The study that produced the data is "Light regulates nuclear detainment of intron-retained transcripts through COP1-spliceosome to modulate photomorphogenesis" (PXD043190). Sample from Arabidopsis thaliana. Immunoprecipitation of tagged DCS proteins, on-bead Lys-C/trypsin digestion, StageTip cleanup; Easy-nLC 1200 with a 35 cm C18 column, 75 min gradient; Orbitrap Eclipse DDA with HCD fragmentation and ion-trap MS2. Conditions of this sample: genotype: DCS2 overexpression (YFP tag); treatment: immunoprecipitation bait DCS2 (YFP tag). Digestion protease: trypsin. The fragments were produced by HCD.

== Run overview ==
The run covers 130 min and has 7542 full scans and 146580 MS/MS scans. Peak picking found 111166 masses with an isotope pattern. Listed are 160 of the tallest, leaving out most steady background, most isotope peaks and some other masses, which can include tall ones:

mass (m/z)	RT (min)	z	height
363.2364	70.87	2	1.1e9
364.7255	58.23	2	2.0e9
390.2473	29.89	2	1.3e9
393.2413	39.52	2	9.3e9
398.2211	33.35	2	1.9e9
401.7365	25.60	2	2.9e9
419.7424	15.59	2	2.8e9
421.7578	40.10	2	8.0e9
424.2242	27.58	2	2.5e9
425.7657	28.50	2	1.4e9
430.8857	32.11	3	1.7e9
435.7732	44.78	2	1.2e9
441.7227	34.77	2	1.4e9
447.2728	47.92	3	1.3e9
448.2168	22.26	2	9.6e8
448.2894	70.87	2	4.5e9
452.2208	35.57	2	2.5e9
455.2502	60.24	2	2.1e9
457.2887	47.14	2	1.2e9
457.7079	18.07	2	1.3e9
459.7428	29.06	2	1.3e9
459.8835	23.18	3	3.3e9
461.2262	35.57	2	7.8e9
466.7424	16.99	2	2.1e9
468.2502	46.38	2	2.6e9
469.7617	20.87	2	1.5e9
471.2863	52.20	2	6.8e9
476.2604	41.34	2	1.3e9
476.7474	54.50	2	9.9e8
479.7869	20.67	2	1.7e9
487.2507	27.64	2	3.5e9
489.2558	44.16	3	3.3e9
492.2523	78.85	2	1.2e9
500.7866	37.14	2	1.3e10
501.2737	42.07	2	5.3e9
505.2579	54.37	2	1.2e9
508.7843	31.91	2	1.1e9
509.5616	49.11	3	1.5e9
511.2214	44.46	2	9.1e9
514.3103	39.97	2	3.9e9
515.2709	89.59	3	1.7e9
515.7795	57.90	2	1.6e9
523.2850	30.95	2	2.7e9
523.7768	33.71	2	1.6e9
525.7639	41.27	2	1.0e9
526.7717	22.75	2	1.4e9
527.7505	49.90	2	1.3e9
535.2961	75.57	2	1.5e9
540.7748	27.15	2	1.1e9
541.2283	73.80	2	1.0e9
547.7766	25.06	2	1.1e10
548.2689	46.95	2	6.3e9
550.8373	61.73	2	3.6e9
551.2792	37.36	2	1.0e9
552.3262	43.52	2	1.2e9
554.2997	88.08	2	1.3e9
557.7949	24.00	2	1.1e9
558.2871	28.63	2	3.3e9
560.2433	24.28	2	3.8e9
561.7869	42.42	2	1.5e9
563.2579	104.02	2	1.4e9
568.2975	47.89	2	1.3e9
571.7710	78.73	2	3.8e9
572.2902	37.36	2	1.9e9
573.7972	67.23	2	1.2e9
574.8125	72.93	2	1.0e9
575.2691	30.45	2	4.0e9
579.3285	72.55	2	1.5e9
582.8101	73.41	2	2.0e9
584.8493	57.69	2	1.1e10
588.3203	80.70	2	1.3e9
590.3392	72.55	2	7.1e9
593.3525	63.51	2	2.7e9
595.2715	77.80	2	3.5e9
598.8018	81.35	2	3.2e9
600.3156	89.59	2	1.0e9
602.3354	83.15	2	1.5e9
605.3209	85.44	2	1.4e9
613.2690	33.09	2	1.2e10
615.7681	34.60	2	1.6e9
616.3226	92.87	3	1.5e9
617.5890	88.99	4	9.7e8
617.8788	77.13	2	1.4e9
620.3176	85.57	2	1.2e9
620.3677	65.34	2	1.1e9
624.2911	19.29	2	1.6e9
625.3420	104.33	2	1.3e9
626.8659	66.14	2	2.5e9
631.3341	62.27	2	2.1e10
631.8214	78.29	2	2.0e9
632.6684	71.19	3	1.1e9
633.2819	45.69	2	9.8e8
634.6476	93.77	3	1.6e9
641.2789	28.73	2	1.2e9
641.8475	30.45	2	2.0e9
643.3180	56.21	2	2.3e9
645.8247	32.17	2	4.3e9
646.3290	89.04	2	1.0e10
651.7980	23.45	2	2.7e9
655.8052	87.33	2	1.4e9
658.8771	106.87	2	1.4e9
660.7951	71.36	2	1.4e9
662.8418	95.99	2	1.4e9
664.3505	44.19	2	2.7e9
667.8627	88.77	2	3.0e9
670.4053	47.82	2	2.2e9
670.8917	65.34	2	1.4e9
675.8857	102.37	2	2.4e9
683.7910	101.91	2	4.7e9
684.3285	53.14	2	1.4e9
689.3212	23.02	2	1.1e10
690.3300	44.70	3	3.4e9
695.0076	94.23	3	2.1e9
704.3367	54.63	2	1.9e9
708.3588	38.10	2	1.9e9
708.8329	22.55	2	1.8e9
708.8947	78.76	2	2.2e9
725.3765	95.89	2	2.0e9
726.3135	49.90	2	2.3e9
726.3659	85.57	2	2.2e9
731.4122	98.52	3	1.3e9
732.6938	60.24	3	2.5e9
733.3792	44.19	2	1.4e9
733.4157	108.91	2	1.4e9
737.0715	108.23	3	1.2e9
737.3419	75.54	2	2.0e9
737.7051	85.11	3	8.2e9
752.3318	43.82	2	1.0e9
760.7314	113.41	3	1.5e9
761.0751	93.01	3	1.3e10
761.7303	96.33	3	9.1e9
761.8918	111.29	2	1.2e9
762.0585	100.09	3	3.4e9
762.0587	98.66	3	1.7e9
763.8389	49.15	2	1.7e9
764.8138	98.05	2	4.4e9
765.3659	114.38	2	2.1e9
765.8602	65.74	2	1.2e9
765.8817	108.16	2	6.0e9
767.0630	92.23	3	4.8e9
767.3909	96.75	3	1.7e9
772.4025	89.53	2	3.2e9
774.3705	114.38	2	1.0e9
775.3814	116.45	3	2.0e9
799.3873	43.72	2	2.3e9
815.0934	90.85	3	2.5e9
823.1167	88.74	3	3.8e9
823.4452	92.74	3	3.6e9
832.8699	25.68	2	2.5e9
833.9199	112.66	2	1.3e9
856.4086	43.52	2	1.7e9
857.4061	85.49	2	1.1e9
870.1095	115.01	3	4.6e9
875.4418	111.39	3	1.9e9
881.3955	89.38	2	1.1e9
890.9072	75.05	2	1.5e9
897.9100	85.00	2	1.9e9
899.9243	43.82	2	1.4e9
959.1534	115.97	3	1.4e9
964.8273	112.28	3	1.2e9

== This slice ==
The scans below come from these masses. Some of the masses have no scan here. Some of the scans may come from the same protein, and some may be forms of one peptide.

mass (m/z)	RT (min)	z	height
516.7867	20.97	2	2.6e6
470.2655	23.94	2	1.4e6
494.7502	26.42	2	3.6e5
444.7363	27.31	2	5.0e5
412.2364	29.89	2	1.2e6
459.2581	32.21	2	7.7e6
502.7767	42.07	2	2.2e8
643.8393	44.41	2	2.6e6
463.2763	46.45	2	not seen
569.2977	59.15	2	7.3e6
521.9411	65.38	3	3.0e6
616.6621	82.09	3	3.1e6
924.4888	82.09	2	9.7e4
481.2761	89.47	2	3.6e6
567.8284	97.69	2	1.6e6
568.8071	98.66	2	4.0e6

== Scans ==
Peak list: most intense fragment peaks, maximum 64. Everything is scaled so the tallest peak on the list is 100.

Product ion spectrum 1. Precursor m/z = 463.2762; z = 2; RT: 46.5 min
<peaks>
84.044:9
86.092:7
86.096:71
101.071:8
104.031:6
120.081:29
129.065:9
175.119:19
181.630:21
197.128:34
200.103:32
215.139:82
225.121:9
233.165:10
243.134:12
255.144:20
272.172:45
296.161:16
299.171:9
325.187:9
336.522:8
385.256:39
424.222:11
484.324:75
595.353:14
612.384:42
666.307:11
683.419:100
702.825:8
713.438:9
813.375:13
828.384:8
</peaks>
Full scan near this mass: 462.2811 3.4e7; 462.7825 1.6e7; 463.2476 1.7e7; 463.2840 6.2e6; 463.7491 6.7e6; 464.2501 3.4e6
Assignments:
m/z 84.044: immonium E-H2O
m/z 86.096: immonium L/I
m/z 101.071: immonium Q
m/z 175.119: y1
m/z 200.103: AQ internal
m/z 215.139: a2
m/z 225.121: b2-H2O
m/z 243.134: b2
m/z 255.144: y2-NH3
m/z 272.172: y2
m/z 296.161: b3-H2O
m/z 299.171: AQV internal
m/z 385.256: y3
m/z 424.222: b4-H2O
m/z 484.324: y4
m/z 595.353: y5-NH3
m/z 612.384: y5
m/z 683.419: y6
Best hit: EIAQVLPR, probability 99%
Protein: Similarity to heat shock protein (Q9FND5)

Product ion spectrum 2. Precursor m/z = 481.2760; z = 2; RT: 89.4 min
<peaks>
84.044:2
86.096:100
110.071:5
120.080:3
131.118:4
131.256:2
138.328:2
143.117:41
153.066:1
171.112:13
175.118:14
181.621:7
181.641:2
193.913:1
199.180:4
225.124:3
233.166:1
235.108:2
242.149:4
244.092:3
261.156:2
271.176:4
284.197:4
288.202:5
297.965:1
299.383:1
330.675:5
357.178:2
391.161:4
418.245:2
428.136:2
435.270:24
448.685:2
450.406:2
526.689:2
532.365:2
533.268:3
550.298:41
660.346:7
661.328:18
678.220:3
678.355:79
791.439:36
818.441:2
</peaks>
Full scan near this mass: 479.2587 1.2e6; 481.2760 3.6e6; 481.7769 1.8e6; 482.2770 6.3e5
Assignments:
m/z 84.044: immonium Q-NH3
m/z 86.096: immonium L/I
m/z 120.080: immonium F
m/z 143.117: a2
m/z 171.112: b2
m/z 175.118: y1
m/z 242.149: IQ internal
m/z 244.092: QD internal
m/z 271.176: y2-NH3
m/z 284.197: b3
m/z 288.202: y2
m/z 330.675: y5-H2O++
m/z 357.178: IQD internal
m/z 391.161: QDF internal
m/z 418.245: y3-NH3
m/z 435.270: y3
m/z 533.268: y4-NH3
m/z 550.298: y4
m/z 660.346: y5-H2O
m/z 661.328: y5-NH3
m/z 678.355: y5
m/z 791.439: y6
Best hit: GLIQDFIR, probability 99%
Protein: DNA-directed RNA polymerase subunit beta'' (rpoC2, P56764)

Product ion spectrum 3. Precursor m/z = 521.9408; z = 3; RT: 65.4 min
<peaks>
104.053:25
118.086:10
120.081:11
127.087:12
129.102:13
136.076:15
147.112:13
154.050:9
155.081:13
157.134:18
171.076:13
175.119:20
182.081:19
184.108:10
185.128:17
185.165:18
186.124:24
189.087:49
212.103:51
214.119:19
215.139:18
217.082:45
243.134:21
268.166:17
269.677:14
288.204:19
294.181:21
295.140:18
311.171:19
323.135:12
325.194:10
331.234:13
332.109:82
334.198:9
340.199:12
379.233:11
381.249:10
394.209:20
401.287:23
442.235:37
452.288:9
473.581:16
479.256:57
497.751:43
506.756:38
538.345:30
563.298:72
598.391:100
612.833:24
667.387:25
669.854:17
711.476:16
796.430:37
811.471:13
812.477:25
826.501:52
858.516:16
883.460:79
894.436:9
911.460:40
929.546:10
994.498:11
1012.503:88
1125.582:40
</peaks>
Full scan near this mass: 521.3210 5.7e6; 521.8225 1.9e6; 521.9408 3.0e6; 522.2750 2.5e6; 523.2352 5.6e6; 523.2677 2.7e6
Assignments:
m/z 175.119: y1
m/z 269.677: y4++
m/z 288.204: y2
m/z 311.171: PNV internal
m/z 323.135: b4-NH3
m/z 325.194: y5-H2O++
m/z 334.198: y5++
m/z 401.287: y3
m/z 442.235: y7++
m/z 479.256: y12+++
m/z 497.751: y8-H2O++
m/z 506.756: y8++
m/z 538.345: y4
m/z 563.298: y9++
m/z 612.833: y10++
m/z 667.387: y5
m/z 669.854: y11++
m/z 796.430: y6
m/z 883.460: y7
m/z 994.498: y8-H2O
m/z 1012.503: y8
m/z 1125.582: y9
Best hit: AGPNVIESEEHILR, probability 99%
Protein: 2-dehydro-3-deoxyphosphooctonate aldolase 1 (KDSA1, Q9AV97)

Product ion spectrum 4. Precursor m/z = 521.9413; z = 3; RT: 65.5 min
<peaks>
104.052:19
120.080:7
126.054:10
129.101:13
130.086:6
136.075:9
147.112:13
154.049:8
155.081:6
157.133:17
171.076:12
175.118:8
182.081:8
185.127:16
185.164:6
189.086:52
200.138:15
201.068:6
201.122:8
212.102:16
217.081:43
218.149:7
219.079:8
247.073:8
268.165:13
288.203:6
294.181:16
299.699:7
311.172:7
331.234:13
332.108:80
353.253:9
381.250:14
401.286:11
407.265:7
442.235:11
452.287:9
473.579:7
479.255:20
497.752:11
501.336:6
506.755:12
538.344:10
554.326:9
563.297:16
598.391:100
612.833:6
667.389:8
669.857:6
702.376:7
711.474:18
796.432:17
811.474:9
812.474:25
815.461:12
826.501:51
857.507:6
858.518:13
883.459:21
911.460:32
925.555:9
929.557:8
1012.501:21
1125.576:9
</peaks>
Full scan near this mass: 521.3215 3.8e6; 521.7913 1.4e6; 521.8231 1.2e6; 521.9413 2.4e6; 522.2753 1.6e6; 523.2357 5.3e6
Same precursor as scan 3 and at about the same time. The peaks in common include that scan's y7++, y8, y8++, y9, y9++, y10++, y11++ and y12+++.
Assignments:
m/z 175.118: y1
m/z 288.203: y2
m/z 401.286: y3
m/z 442.235: y7++
m/z 479.255: y12+++
m/z 497.752: y8-H2O++
m/z 506.755: y8++
m/z 538.344: y4
m/z 563.297: y9++
m/z 612.833: y10++
m/z 667.389: y5
m/z 669.857: y11++
m/z 796.432: y6
m/z 883.459: y7
m/z 1012.501: y8
m/z 1125.576: y9
Best hit: AGPNVIESEEHILR, probability 99%
Protein: 2-dehydro-3-deoxyphosphooctonate aldolase 1 (KDSA1, Q9AV97)

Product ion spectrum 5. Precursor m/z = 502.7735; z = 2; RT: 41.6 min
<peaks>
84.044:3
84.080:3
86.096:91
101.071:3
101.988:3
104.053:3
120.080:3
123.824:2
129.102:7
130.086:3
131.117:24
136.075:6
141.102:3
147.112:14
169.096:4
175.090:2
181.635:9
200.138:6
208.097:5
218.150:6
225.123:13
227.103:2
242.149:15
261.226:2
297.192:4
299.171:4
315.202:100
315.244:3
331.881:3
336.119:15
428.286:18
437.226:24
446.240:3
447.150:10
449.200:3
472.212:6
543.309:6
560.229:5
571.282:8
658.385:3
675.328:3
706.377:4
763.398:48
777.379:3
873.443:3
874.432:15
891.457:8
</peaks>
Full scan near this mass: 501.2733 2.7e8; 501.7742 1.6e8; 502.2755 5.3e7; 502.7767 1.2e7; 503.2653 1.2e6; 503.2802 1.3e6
Assignments:
m/z 84.044: immonium Q-NH3
m/z 84.080: immonium K-NH3
m/z 86.096: immonium L/I
m/z 101.071: immonium Q
m/z 129.102: y1-H2O
m/z 130.086: y1-NH3
m/z 136.075: immonium Y
m/z 141.102: PA-CO internal
m/z 147.112: y1
m/z 169.096: PA internal
m/z 200.138: y2-H2O
m/z 218.150: y2
m/z 225.123: b2-NH3
m/z 242.149: b2
m/z 297.192: y3-H2O
m/z 299.171: b3
m/z 315.202: y3
m/z 336.119: GYD internal
m/z 428.286: y4
m/z 437.226: y8-H2O++
m/z 449.200: GYDI internal
m/z 543.309: y5
m/z 560.229: b5-NH3
m/z 706.377: y6
m/z 763.398: y7
m/z 873.443: y8-H2O
m/z 874.432: y8-NH3
m/z 891.457: y8
Best hit: IQGYDIPAK, probability 99%
Protein: Cytochrome P450 71B28 (CYP71B28, Q9SAE3) (or a close relative)

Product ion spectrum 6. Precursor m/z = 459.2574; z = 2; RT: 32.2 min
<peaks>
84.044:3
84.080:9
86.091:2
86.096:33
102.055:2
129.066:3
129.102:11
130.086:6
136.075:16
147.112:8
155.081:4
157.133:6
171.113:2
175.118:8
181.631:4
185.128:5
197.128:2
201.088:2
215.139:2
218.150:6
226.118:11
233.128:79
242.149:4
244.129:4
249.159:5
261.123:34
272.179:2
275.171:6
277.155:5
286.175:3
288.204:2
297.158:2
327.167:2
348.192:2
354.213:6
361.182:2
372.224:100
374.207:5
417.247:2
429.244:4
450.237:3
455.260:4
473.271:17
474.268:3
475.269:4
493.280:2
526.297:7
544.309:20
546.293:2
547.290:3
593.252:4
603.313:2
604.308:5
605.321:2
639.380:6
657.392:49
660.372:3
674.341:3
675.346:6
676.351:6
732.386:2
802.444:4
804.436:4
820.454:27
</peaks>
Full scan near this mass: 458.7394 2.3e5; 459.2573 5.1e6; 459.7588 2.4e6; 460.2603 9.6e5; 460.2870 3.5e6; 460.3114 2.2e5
Assignments:
m/z 84.080: immonium K-NH3
m/z 86.096: immonium L/I
m/z 129.066: GA internal
m/z 129.102: y1-H2O
m/z 130.086: y1-NH3
m/z 136.075: immonium Y
m/z 147.112: y1
m/z 155.081: PG internal
m/z 157.133: LA-CO internal
m/z 185.128: LA internal
m/z 218.150: y2
m/z 226.118: PGA internal
m/z 233.128: a2
m/z 249.159: YL-CO internal
m/z 261.123: b2
m/z 275.171: y3
m/z 277.155: YL internal
m/z 286.175: LAT internal
m/z 327.167: ATPG internal
m/z 348.192: YLA internal
m/z 354.213: y4-H2O
m/z 372.224: y4
m/z 374.207: b3
m/z 455.260: y5-H2O
m/z 473.271: y5
m/z 526.297: y6-H2O
m/z 544.309: y6
m/z 546.293: b5
m/z 639.380: y7-H2O
m/z 657.392: y7
m/z 802.444: y8-H2O
m/z 820.454: y8
Best hit: PYLATPGAK, probability 99%
Protein: DNA-directed RNA polymerase subunit beta'' (rpoC2, P56764)

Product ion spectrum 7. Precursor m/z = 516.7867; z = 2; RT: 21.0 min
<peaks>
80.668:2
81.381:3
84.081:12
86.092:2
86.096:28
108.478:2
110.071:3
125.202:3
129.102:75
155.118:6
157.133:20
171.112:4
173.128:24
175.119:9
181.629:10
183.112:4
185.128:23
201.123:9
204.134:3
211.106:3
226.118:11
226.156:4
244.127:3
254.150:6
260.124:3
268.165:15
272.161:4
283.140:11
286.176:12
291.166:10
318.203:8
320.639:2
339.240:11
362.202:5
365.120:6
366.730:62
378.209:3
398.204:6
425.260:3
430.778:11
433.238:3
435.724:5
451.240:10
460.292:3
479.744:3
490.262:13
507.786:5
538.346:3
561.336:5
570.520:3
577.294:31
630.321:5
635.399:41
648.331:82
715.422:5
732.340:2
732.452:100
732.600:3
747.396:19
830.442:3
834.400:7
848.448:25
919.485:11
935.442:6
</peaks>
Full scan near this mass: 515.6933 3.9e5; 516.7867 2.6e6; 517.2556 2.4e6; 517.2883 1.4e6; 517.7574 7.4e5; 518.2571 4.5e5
Assignments:
m/z 84.081: immonium K-NH3
m/z 86.096: immonium L/I
m/z 129.102: y1-H2O
m/z 157.133: a2
m/z 185.128: b2
m/z 204.134: y2
m/z 254.150: ATV-H2O internal
m/z 268.165: b3-H2O
m/z 272.161: ATV internal
m/z 286.176: b3
m/z 291.166: y3
m/z 362.202: y4
m/z 433.238: y5
m/z 451.240: y11-H2O++
m/z 490.262: y6
m/z 507.786: p-H2O++
m/z 577.294: y7
m/z 630.321: y8-H2O
m/z 648.331: y8
m/z 747.396: y9
m/z 830.442: y10-H2O
m/z 848.448: y10
m/z 919.485: y11
Best hit: LATVASGAASGK, probability 99%
Protein: Lycopene epsilon cyclase, chloroplastic (LUT2, Q38932)

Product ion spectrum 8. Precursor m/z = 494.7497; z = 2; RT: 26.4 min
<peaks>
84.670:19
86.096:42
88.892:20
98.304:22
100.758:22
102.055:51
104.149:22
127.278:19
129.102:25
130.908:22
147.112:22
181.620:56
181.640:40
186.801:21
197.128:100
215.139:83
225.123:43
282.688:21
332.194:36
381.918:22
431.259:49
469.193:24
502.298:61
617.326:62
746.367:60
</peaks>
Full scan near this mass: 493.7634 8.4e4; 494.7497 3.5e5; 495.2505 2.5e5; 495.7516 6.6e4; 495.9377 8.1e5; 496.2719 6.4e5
Assignments:
m/z 86.096: immonium L/I
m/z 102.055: a1
m/z 129.102: y1-H2O
m/z 147.112: y1
m/z 215.139: a2
m/z 225.123: b2-H2O
m/z 332.194: y3
m/z 431.259: y4
m/z 469.193: b4-H2O
m/z 502.298: y5
m/z 617.326: y6
m/z 746.367: y7
Best hit: ELEDAVNAK, probability 99%
Protein: 4-coumarate--CoA ligase 1 (4CL1, Q42524)

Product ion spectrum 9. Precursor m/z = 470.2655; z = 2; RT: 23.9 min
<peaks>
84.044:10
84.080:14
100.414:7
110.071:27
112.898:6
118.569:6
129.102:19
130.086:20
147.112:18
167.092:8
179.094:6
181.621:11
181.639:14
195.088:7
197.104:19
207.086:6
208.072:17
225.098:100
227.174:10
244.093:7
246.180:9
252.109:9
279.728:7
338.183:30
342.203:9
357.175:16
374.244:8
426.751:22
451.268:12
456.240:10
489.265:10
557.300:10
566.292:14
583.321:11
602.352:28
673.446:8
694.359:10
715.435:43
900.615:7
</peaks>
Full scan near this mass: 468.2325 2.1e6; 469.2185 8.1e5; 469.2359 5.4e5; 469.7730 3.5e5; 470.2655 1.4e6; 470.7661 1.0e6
Assignments:
m/z 84.044: immonium Q-NH3
m/z 84.080: immonium K-NH3
m/z 110.071: immonium H
m/z 129.102: y1-H2O
m/z 130.086: y1-NH3
m/z 147.112: y1
m/z 197.104: a2
m/z 207.086: b2-H2O
m/z 225.098: b2
m/z 227.174: IL internal
m/z 244.093: DQ internal
m/z 246.180: y2
m/z 338.183: b3
m/z 342.203: ILD internal
m/z 357.175: LDQ internal
m/z 374.244: y3
m/z 426.751: y7++
m/z 451.268: b4
m/z 489.265: y4
m/z 566.292: b5
m/z 602.352: y5
m/z 694.359: b6
m/z 715.435: y6
Best hit: SHILDQVK, probability 99%
Protein: DNA-directed RNA polymerase subunit beta'' (rpoC2, P56764)

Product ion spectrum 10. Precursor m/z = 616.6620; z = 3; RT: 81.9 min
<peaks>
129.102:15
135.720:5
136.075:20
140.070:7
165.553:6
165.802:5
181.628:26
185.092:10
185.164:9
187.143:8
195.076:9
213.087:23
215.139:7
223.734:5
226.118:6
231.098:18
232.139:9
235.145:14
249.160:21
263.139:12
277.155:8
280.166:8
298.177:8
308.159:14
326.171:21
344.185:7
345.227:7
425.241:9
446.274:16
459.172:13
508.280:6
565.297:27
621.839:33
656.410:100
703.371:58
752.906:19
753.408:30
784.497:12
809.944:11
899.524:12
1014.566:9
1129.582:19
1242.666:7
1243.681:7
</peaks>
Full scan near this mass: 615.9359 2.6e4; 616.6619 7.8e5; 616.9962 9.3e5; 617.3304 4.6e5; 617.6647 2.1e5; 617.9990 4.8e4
Assignments:
m/z 136.075: immonium Y
m/z 187.143: TI-CO internal
m/z 213.087: b2-H2O
m/z 215.139: TI internal
m/z 231.098: b2
m/z 232.139: y2
m/z 235.145: VY-CO internal
m/z 249.160: YL-CO internal
m/z 263.139: VY internal
m/z 277.155: YL internal
m/z 326.171: b3-H2O
m/z 344.185: b3
m/z 345.227: y3
m/z 425.241: b4-H2O
m/z 446.274: y4
m/z 459.172: LDDD internal
m/z 565.297: y10++
m/z 621.839: y11++
m/z 656.410: y6
m/z 703.371: y12++
m/z 752.906: y13++
m/z 753.408: y13++ iso1
m/z 784.497: y7
m/z 899.524: y8
m/z 1014.566: y9
m/z 1129.582: y10
m/z 1242.666: y11
Best hit: ETIVYLDDDKPITIGR, probability 99%
Protein: Lycopene epsilon cyclase, chloroplastic (LUT2, Q38932)

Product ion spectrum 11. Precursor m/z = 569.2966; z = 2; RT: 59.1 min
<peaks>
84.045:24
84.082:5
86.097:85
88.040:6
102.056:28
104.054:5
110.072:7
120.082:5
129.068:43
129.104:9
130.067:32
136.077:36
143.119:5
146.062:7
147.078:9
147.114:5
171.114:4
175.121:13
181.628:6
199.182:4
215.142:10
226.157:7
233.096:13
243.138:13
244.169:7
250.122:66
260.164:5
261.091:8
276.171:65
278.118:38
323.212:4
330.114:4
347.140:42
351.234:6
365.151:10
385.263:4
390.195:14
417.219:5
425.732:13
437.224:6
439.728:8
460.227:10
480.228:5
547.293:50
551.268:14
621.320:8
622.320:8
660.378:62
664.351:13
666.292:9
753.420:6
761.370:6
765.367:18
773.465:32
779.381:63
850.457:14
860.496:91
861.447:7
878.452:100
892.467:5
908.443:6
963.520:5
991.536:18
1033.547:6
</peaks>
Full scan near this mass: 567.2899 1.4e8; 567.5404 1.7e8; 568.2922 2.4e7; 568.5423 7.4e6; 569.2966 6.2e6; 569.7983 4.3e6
Assignments:
m/z 86.097: immonium L/I
m/z 88.040: immonium D
m/z 136.077: immonium Y
m/z 143.119: IG-CO internal
m/z 171.114: IG internal
m/z 175.121: y1
m/z 250.122: a2
m/z 261.091: b2-NH3
m/z 276.171: y2
m/z 278.118: b2
m/z 347.140: b3-H2O
m/z 365.151: b3
m/z 460.227: b4-H2O
m/z 547.293: y5
m/z 660.378: y6
m/z 773.465: y7
m/z 860.496: y8
Best hit: NYSIIGVDTR, probability 99%
Protein: DNA-directed RNA polymerase subunit beta'' (rpoC2, P56764)

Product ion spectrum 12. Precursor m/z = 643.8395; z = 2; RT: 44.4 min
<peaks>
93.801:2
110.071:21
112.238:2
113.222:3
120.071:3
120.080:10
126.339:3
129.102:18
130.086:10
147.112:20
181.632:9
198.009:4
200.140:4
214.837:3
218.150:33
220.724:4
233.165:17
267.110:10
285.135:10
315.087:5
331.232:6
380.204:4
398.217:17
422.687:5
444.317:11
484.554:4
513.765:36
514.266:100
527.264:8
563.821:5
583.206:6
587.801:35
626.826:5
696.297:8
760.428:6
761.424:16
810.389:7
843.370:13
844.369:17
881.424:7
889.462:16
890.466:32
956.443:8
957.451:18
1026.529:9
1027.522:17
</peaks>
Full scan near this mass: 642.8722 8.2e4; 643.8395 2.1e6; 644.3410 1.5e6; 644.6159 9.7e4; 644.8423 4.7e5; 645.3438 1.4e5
Assignments:
m/z 110.071: immonium H
m/z 120.080: immonium F
m/z 129.102: y1-H2O
m/z 130.086: y1-NH3
m/z 147.112: y1
m/z 200.140: y2-H2O
m/z 218.150: y2
m/z 233.165: a2
m/z 267.110: HE internal
m/z 285.135: FH internal
m/z 331.232: y3
m/z 380.204: b3-H2O
m/z 398.217: b3
m/z 444.317: y4
m/z 513.765: y9++
m/z 527.264: b4
m/z 760.428: y7
m/z 843.370: b7
m/z 889.462: y8
m/z 956.443: b8
m/z 1026.529: y9
Best hit: IFHENSDLLAK, probability 99%
Protein: DNA-directed RNA polymerase subunit beta'' (rpoC2, P56764)

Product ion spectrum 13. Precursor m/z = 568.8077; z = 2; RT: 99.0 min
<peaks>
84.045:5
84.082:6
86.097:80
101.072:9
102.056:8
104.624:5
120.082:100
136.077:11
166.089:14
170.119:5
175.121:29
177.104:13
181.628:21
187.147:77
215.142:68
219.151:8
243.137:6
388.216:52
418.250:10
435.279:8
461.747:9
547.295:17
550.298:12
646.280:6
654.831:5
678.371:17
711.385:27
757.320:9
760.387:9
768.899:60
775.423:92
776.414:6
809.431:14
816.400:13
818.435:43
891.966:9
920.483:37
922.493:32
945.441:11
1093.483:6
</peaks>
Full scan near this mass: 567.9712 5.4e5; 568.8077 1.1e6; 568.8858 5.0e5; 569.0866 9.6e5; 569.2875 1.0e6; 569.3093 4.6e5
Assignments:
m/z 84.045: immonium Q-NH3
m/z 86.097: immonium L/I
m/z 101.072: immonium Q
m/z 120.082: immonium F
m/z 175.121: y1
m/z 187.147: a2
m/z 215.142: b2
m/z 388.216: y6++
m/z 418.250: y3-NH3
m/z 435.279: y3
m/z 461.747: y7++
m/z 678.371: y5
m/z 775.423: y6
m/z 922.493: y7
Best hit: TLFPQDLFR, probability 99%
Protein: DNA-directed RNA polymerase subunit beta'' (rpoC2, P56764)

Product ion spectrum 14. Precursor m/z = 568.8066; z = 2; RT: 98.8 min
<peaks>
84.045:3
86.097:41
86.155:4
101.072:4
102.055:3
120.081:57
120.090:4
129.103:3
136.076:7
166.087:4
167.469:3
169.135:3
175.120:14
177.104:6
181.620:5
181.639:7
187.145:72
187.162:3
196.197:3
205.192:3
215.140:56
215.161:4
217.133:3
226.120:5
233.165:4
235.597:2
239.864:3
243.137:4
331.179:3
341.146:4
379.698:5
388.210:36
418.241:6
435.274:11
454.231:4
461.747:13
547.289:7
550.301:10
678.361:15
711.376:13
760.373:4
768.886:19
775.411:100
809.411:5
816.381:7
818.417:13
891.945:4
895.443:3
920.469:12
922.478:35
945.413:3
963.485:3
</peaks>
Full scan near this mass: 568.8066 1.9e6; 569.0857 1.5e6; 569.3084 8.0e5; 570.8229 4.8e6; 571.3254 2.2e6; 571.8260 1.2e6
Same precursor as scan 13 and at about the same time. The peaks in common include that scan's b2, y1, y3, y5, y6, y6++, y7 and y7++.
Assignments:
m/z 84.045: immonium Q-NH3
m/z 86.097: immonium L/I
m/z 101.072: immonium Q
m/z 120.081: immonium F
m/z 175.120: y1
m/z 187.145: a2
m/z 215.140: b2
m/z 226.120: PQ internal
m/z 341.146: PQD internal
m/z 379.698: y6-NH3++
m/z 388.210: y6++
m/z 435.274: y3
m/z 454.231: PQDL internal
m/z 461.747: y7++
m/z 550.301: y4
m/z 678.361: y5
m/z 775.411: y6
m/z 922.478: y7
Best hit: TLFPQDLFR, probability 99%
Protein: DNA-directed RNA polymerase subunit beta'' (rpoC2, P56764)

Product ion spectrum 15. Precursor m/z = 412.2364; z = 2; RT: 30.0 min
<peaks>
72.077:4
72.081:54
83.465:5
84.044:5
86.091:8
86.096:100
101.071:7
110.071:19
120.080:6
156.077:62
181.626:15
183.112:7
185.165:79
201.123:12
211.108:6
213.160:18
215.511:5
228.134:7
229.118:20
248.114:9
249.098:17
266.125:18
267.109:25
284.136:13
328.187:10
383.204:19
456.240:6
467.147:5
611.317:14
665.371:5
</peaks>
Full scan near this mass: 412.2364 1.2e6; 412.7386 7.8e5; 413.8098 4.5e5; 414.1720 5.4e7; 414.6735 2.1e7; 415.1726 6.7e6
Assignments:
m/z 72.081: immonium V
m/z 84.044: immonium E-H2O
m/z 86.096: immonium L/I
m/z 101.071: immonium Q
m/z 110.071: immonium H
m/z 156.077: y1
m/z 185.165: a2
m/z 201.123: VE-CO internal
m/z 211.108: VE-H2O internal
m/z 213.160: b2
m/z 228.134: VQ internal
m/z 229.118: VE internal
m/z 266.125: y2-H2O
m/z 267.109: y2-NH3
m/z 284.136: y2
m/z 328.187: VEV internal
m/z 383.204: y3
m/z 611.317: y5
Best hit: LVEVVQH, probability 95%
Protein: DNA-directed RNA polymerase subunit beta'' (rpoC2, P56764)

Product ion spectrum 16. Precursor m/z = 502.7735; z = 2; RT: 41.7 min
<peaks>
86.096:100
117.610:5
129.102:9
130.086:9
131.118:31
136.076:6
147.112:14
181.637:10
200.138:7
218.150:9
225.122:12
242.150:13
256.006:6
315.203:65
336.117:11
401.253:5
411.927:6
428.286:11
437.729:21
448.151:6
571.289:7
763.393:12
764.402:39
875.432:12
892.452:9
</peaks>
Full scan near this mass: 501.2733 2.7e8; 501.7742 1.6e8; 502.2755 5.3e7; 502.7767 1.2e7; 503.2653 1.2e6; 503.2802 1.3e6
Same precursor as scan 5 and at about the same time. The peaks in common include that scan's b2, y1, y2, y3, y4 and y7.
Assignments:
m/z 86.096: immonium L/I
m/z 129.102: y1-H2O
m/z 130.086: y1-NH3
m/z 136.076: immonium Y
m/z 147.112: y1
m/z 200.138: y2-H2O
m/z 218.150: y2
m/z 225.122: b2-NH3
m/z 242.150: b2
m/z 315.203: y3
m/z 336.117: GYD internal
m/z 428.286: y4
m/z 763.393: y7
Best hit: IQGYDIPAK, probability 99%
Protein: Cytochrome P450 71B28 (CYP71B28, Q9SAE3) (or a close relative)

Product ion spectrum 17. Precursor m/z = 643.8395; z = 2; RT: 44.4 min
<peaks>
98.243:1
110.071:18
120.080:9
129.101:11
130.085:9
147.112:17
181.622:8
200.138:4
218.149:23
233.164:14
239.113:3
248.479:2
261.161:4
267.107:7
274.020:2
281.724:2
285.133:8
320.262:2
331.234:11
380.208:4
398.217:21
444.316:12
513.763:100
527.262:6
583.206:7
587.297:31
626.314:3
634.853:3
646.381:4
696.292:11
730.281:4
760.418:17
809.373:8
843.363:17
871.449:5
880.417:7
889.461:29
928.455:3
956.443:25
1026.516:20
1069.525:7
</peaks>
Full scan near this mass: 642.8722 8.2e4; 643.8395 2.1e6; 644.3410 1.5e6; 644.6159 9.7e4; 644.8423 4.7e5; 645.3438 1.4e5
Same precursor as scan 12 and at about the same time. Shared peaks include scan 12's y1, y2, y3, y4, y7, y8, y9 and y9++.
Assignments:
m/z 110.071: immonium H
m/z 120.080: immonium F
m/z 129.101: y1-H2O
m/z 130.085: y1-NH3
m/z 147.112: y1
m/z 200.138: y2-H2O
m/z 218.149: y2
m/z 233.164: a2
m/z 239.113: HE-CO internal
m/z 261.161: b2
m/z 267.107: HE internal
m/z 285.133: FH internal
m/z 331.234: y3
m/z 380.208: b3-H2O
m/z 398.217: b3
m/z 444.316: y4
m/z 513.763: y9++
m/z 527.262: b4
m/z 587.297: y10++
m/z 646.381: y6
m/z 760.418: y7
m/z 843.363: b7
m/z 871.449: y8-H2O
m/z 889.461: y8
m/z 928.455: a8
m/z 956.443: b8
m/z 1026.516: y9
m/z 1069.525: b9
Best hit: IFHENSDLLAK, probability 99%
Protein: DNA-directed RNA polymerase subunit beta'' (rpoC2, P56764)

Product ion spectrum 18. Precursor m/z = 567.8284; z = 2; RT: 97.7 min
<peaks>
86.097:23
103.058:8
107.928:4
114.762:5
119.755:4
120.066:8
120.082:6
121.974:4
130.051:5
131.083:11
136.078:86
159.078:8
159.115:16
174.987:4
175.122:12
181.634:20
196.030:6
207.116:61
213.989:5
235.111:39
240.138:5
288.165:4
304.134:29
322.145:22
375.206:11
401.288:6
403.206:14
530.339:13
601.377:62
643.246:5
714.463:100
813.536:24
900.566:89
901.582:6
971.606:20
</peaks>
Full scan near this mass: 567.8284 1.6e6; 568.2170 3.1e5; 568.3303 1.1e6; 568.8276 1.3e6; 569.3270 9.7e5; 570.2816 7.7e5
Assignments:
m/z 86.097: immonium L/I
m/z 131.083: AS-CO internal
m/z 136.078: immonium Y
m/z 159.078: AS internal
m/z 175.122: y1
m/z 207.116: a2
m/z 235.111: b2
m/z 304.134: b3-H2O
m/z 322.145: b3
m/z 403.206: b4-H2O
m/z 530.339: y4
m/z 601.377: y5
m/z 714.463: y6
m/z 813.536: y7
m/z 900.566: y8
m/z 971.606: y9
Best hit: YASVIAEILR, probability 99%
Protein: Lycopene epsilon cyclase, chloroplastic (LUT2, Q38932)

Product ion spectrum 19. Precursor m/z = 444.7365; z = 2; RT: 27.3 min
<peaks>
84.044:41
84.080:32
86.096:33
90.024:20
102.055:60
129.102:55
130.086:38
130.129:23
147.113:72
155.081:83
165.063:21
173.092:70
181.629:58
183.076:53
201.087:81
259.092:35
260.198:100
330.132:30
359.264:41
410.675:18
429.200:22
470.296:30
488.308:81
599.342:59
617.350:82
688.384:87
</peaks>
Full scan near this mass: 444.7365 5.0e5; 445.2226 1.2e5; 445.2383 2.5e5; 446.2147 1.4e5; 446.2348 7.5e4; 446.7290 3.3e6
Assignments:
m/z 84.044: immonium E-H2O
m/z 84.080: immonium K-NH3
m/z 86.096: immonium L/I
m/z 102.055: a1
m/z 129.102: y1-H2O
m/z 130.086: y1-NH3
m/z 147.113: y1
m/z 173.092: a2
m/z 183.076: b2-H2O
m/z 201.087: b2
m/z 259.092: EE internal
m/z 260.198: y2
m/z 330.132: AEE internal
m/z 359.264: y3
m/z 429.200: AEEV internal
m/z 470.296: y4-H2O
m/z 488.308: y4
m/z 599.342: y5-H2O
m/z 617.350: y5
m/z 688.384: y6
Best hit: EAAEEVLK, probability 99%
Protein: Cytochrome P450 71B28 (CYP71B28, Q9SAE3) (or a close relative)

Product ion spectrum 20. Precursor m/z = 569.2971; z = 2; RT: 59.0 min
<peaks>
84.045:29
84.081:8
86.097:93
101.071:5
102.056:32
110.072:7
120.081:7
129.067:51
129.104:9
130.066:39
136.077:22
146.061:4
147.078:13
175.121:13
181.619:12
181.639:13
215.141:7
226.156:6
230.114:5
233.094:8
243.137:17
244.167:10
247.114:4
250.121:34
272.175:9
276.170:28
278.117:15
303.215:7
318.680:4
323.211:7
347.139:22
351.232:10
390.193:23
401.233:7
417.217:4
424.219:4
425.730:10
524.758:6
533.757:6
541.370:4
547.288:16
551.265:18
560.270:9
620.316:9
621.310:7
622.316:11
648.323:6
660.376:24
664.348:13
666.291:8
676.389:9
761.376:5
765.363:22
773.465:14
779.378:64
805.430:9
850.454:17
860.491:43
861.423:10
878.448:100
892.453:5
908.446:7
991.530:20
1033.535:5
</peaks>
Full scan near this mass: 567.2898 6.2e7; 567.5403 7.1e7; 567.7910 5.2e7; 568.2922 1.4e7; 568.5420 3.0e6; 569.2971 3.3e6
The same precursor as scan 11 and at about the same time. Shared peaks include that scan's b2, y1, y2, y5, y6, y7 and y8.
Assignments:
m/z 86.097: immonium L/I
m/z 136.077: immonium Y
m/z 175.121: y1
m/z 250.121: a2
m/z 276.170: y2
m/z 278.117: b2
m/z 347.139: b3-H2O
m/z 547.288: y5
m/z 660.376: y6
m/z 773.465: y7
m/z 860.491: y8
Best hit: NYSIIGVDTR, probability 99%
Protein: DNA-directed RNA polymerase subunit beta'' (rpoC2, P56764)

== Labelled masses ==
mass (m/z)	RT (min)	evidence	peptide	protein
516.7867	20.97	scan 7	LATVASGAASGK	LUT2
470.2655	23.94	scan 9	SHILDQVK	rpoC2
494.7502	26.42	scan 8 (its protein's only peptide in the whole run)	ELEDAVNAK	4CL1 (rests on one peptide)
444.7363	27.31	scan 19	EAAEEVLK	CYP71B28 (or a close relative)
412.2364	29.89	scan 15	LVEVVQH	rpoC2
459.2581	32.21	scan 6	PYLATPGAK	rpoC2
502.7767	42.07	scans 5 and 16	IQGYDIPAK	CYP71B28 (or a close relative)
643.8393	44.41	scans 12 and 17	IFHENSDLLAK	rpoC2
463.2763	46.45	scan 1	EIAQVLPR	Similarity to heat shock protein (Q9FND5)
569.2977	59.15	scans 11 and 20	NYSIIGVDTR	rpoC2
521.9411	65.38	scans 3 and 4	AGPNVIESEEHILR	KDSA1
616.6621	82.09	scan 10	ETIVYLDDDKPITIGR	LUT2
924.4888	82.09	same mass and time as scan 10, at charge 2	ETIVYLDDDKPITIGR	LUT2
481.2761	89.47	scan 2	GLIQDFIR	rpoC2
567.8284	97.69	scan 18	YASVIAEILR	LUT2
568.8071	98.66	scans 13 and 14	TLFPQDLFR	rpoC2

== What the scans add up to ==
- Scans 2, 6, 9, 11, 12, 13, 14, 15, 17 and 20: 7 peptides of DNA-directed RNA polymerase subunit beta'' (rpoC2, P56764). These scans cover residues 36-43, 206-212, 561-571, 685-694, 793-801, 861-868 and 1101-1109 of its 1376 residues.
- Scans 5, 16 and 19: 2 peptides of Cytochrome P450 71B28 (CYP71B28, Q9SAE3). These scans cover residues 79-86 and 380-388 of its 490 residues. Each could also come from a close relative.
- Scans 7, 10 and 18: 3 peptides of Lycopene epsilon cyclase, chloroplastic (LUT2, Q38932). These scans cover residues 169-184, 239-250 and 402-411 of its 524 residues.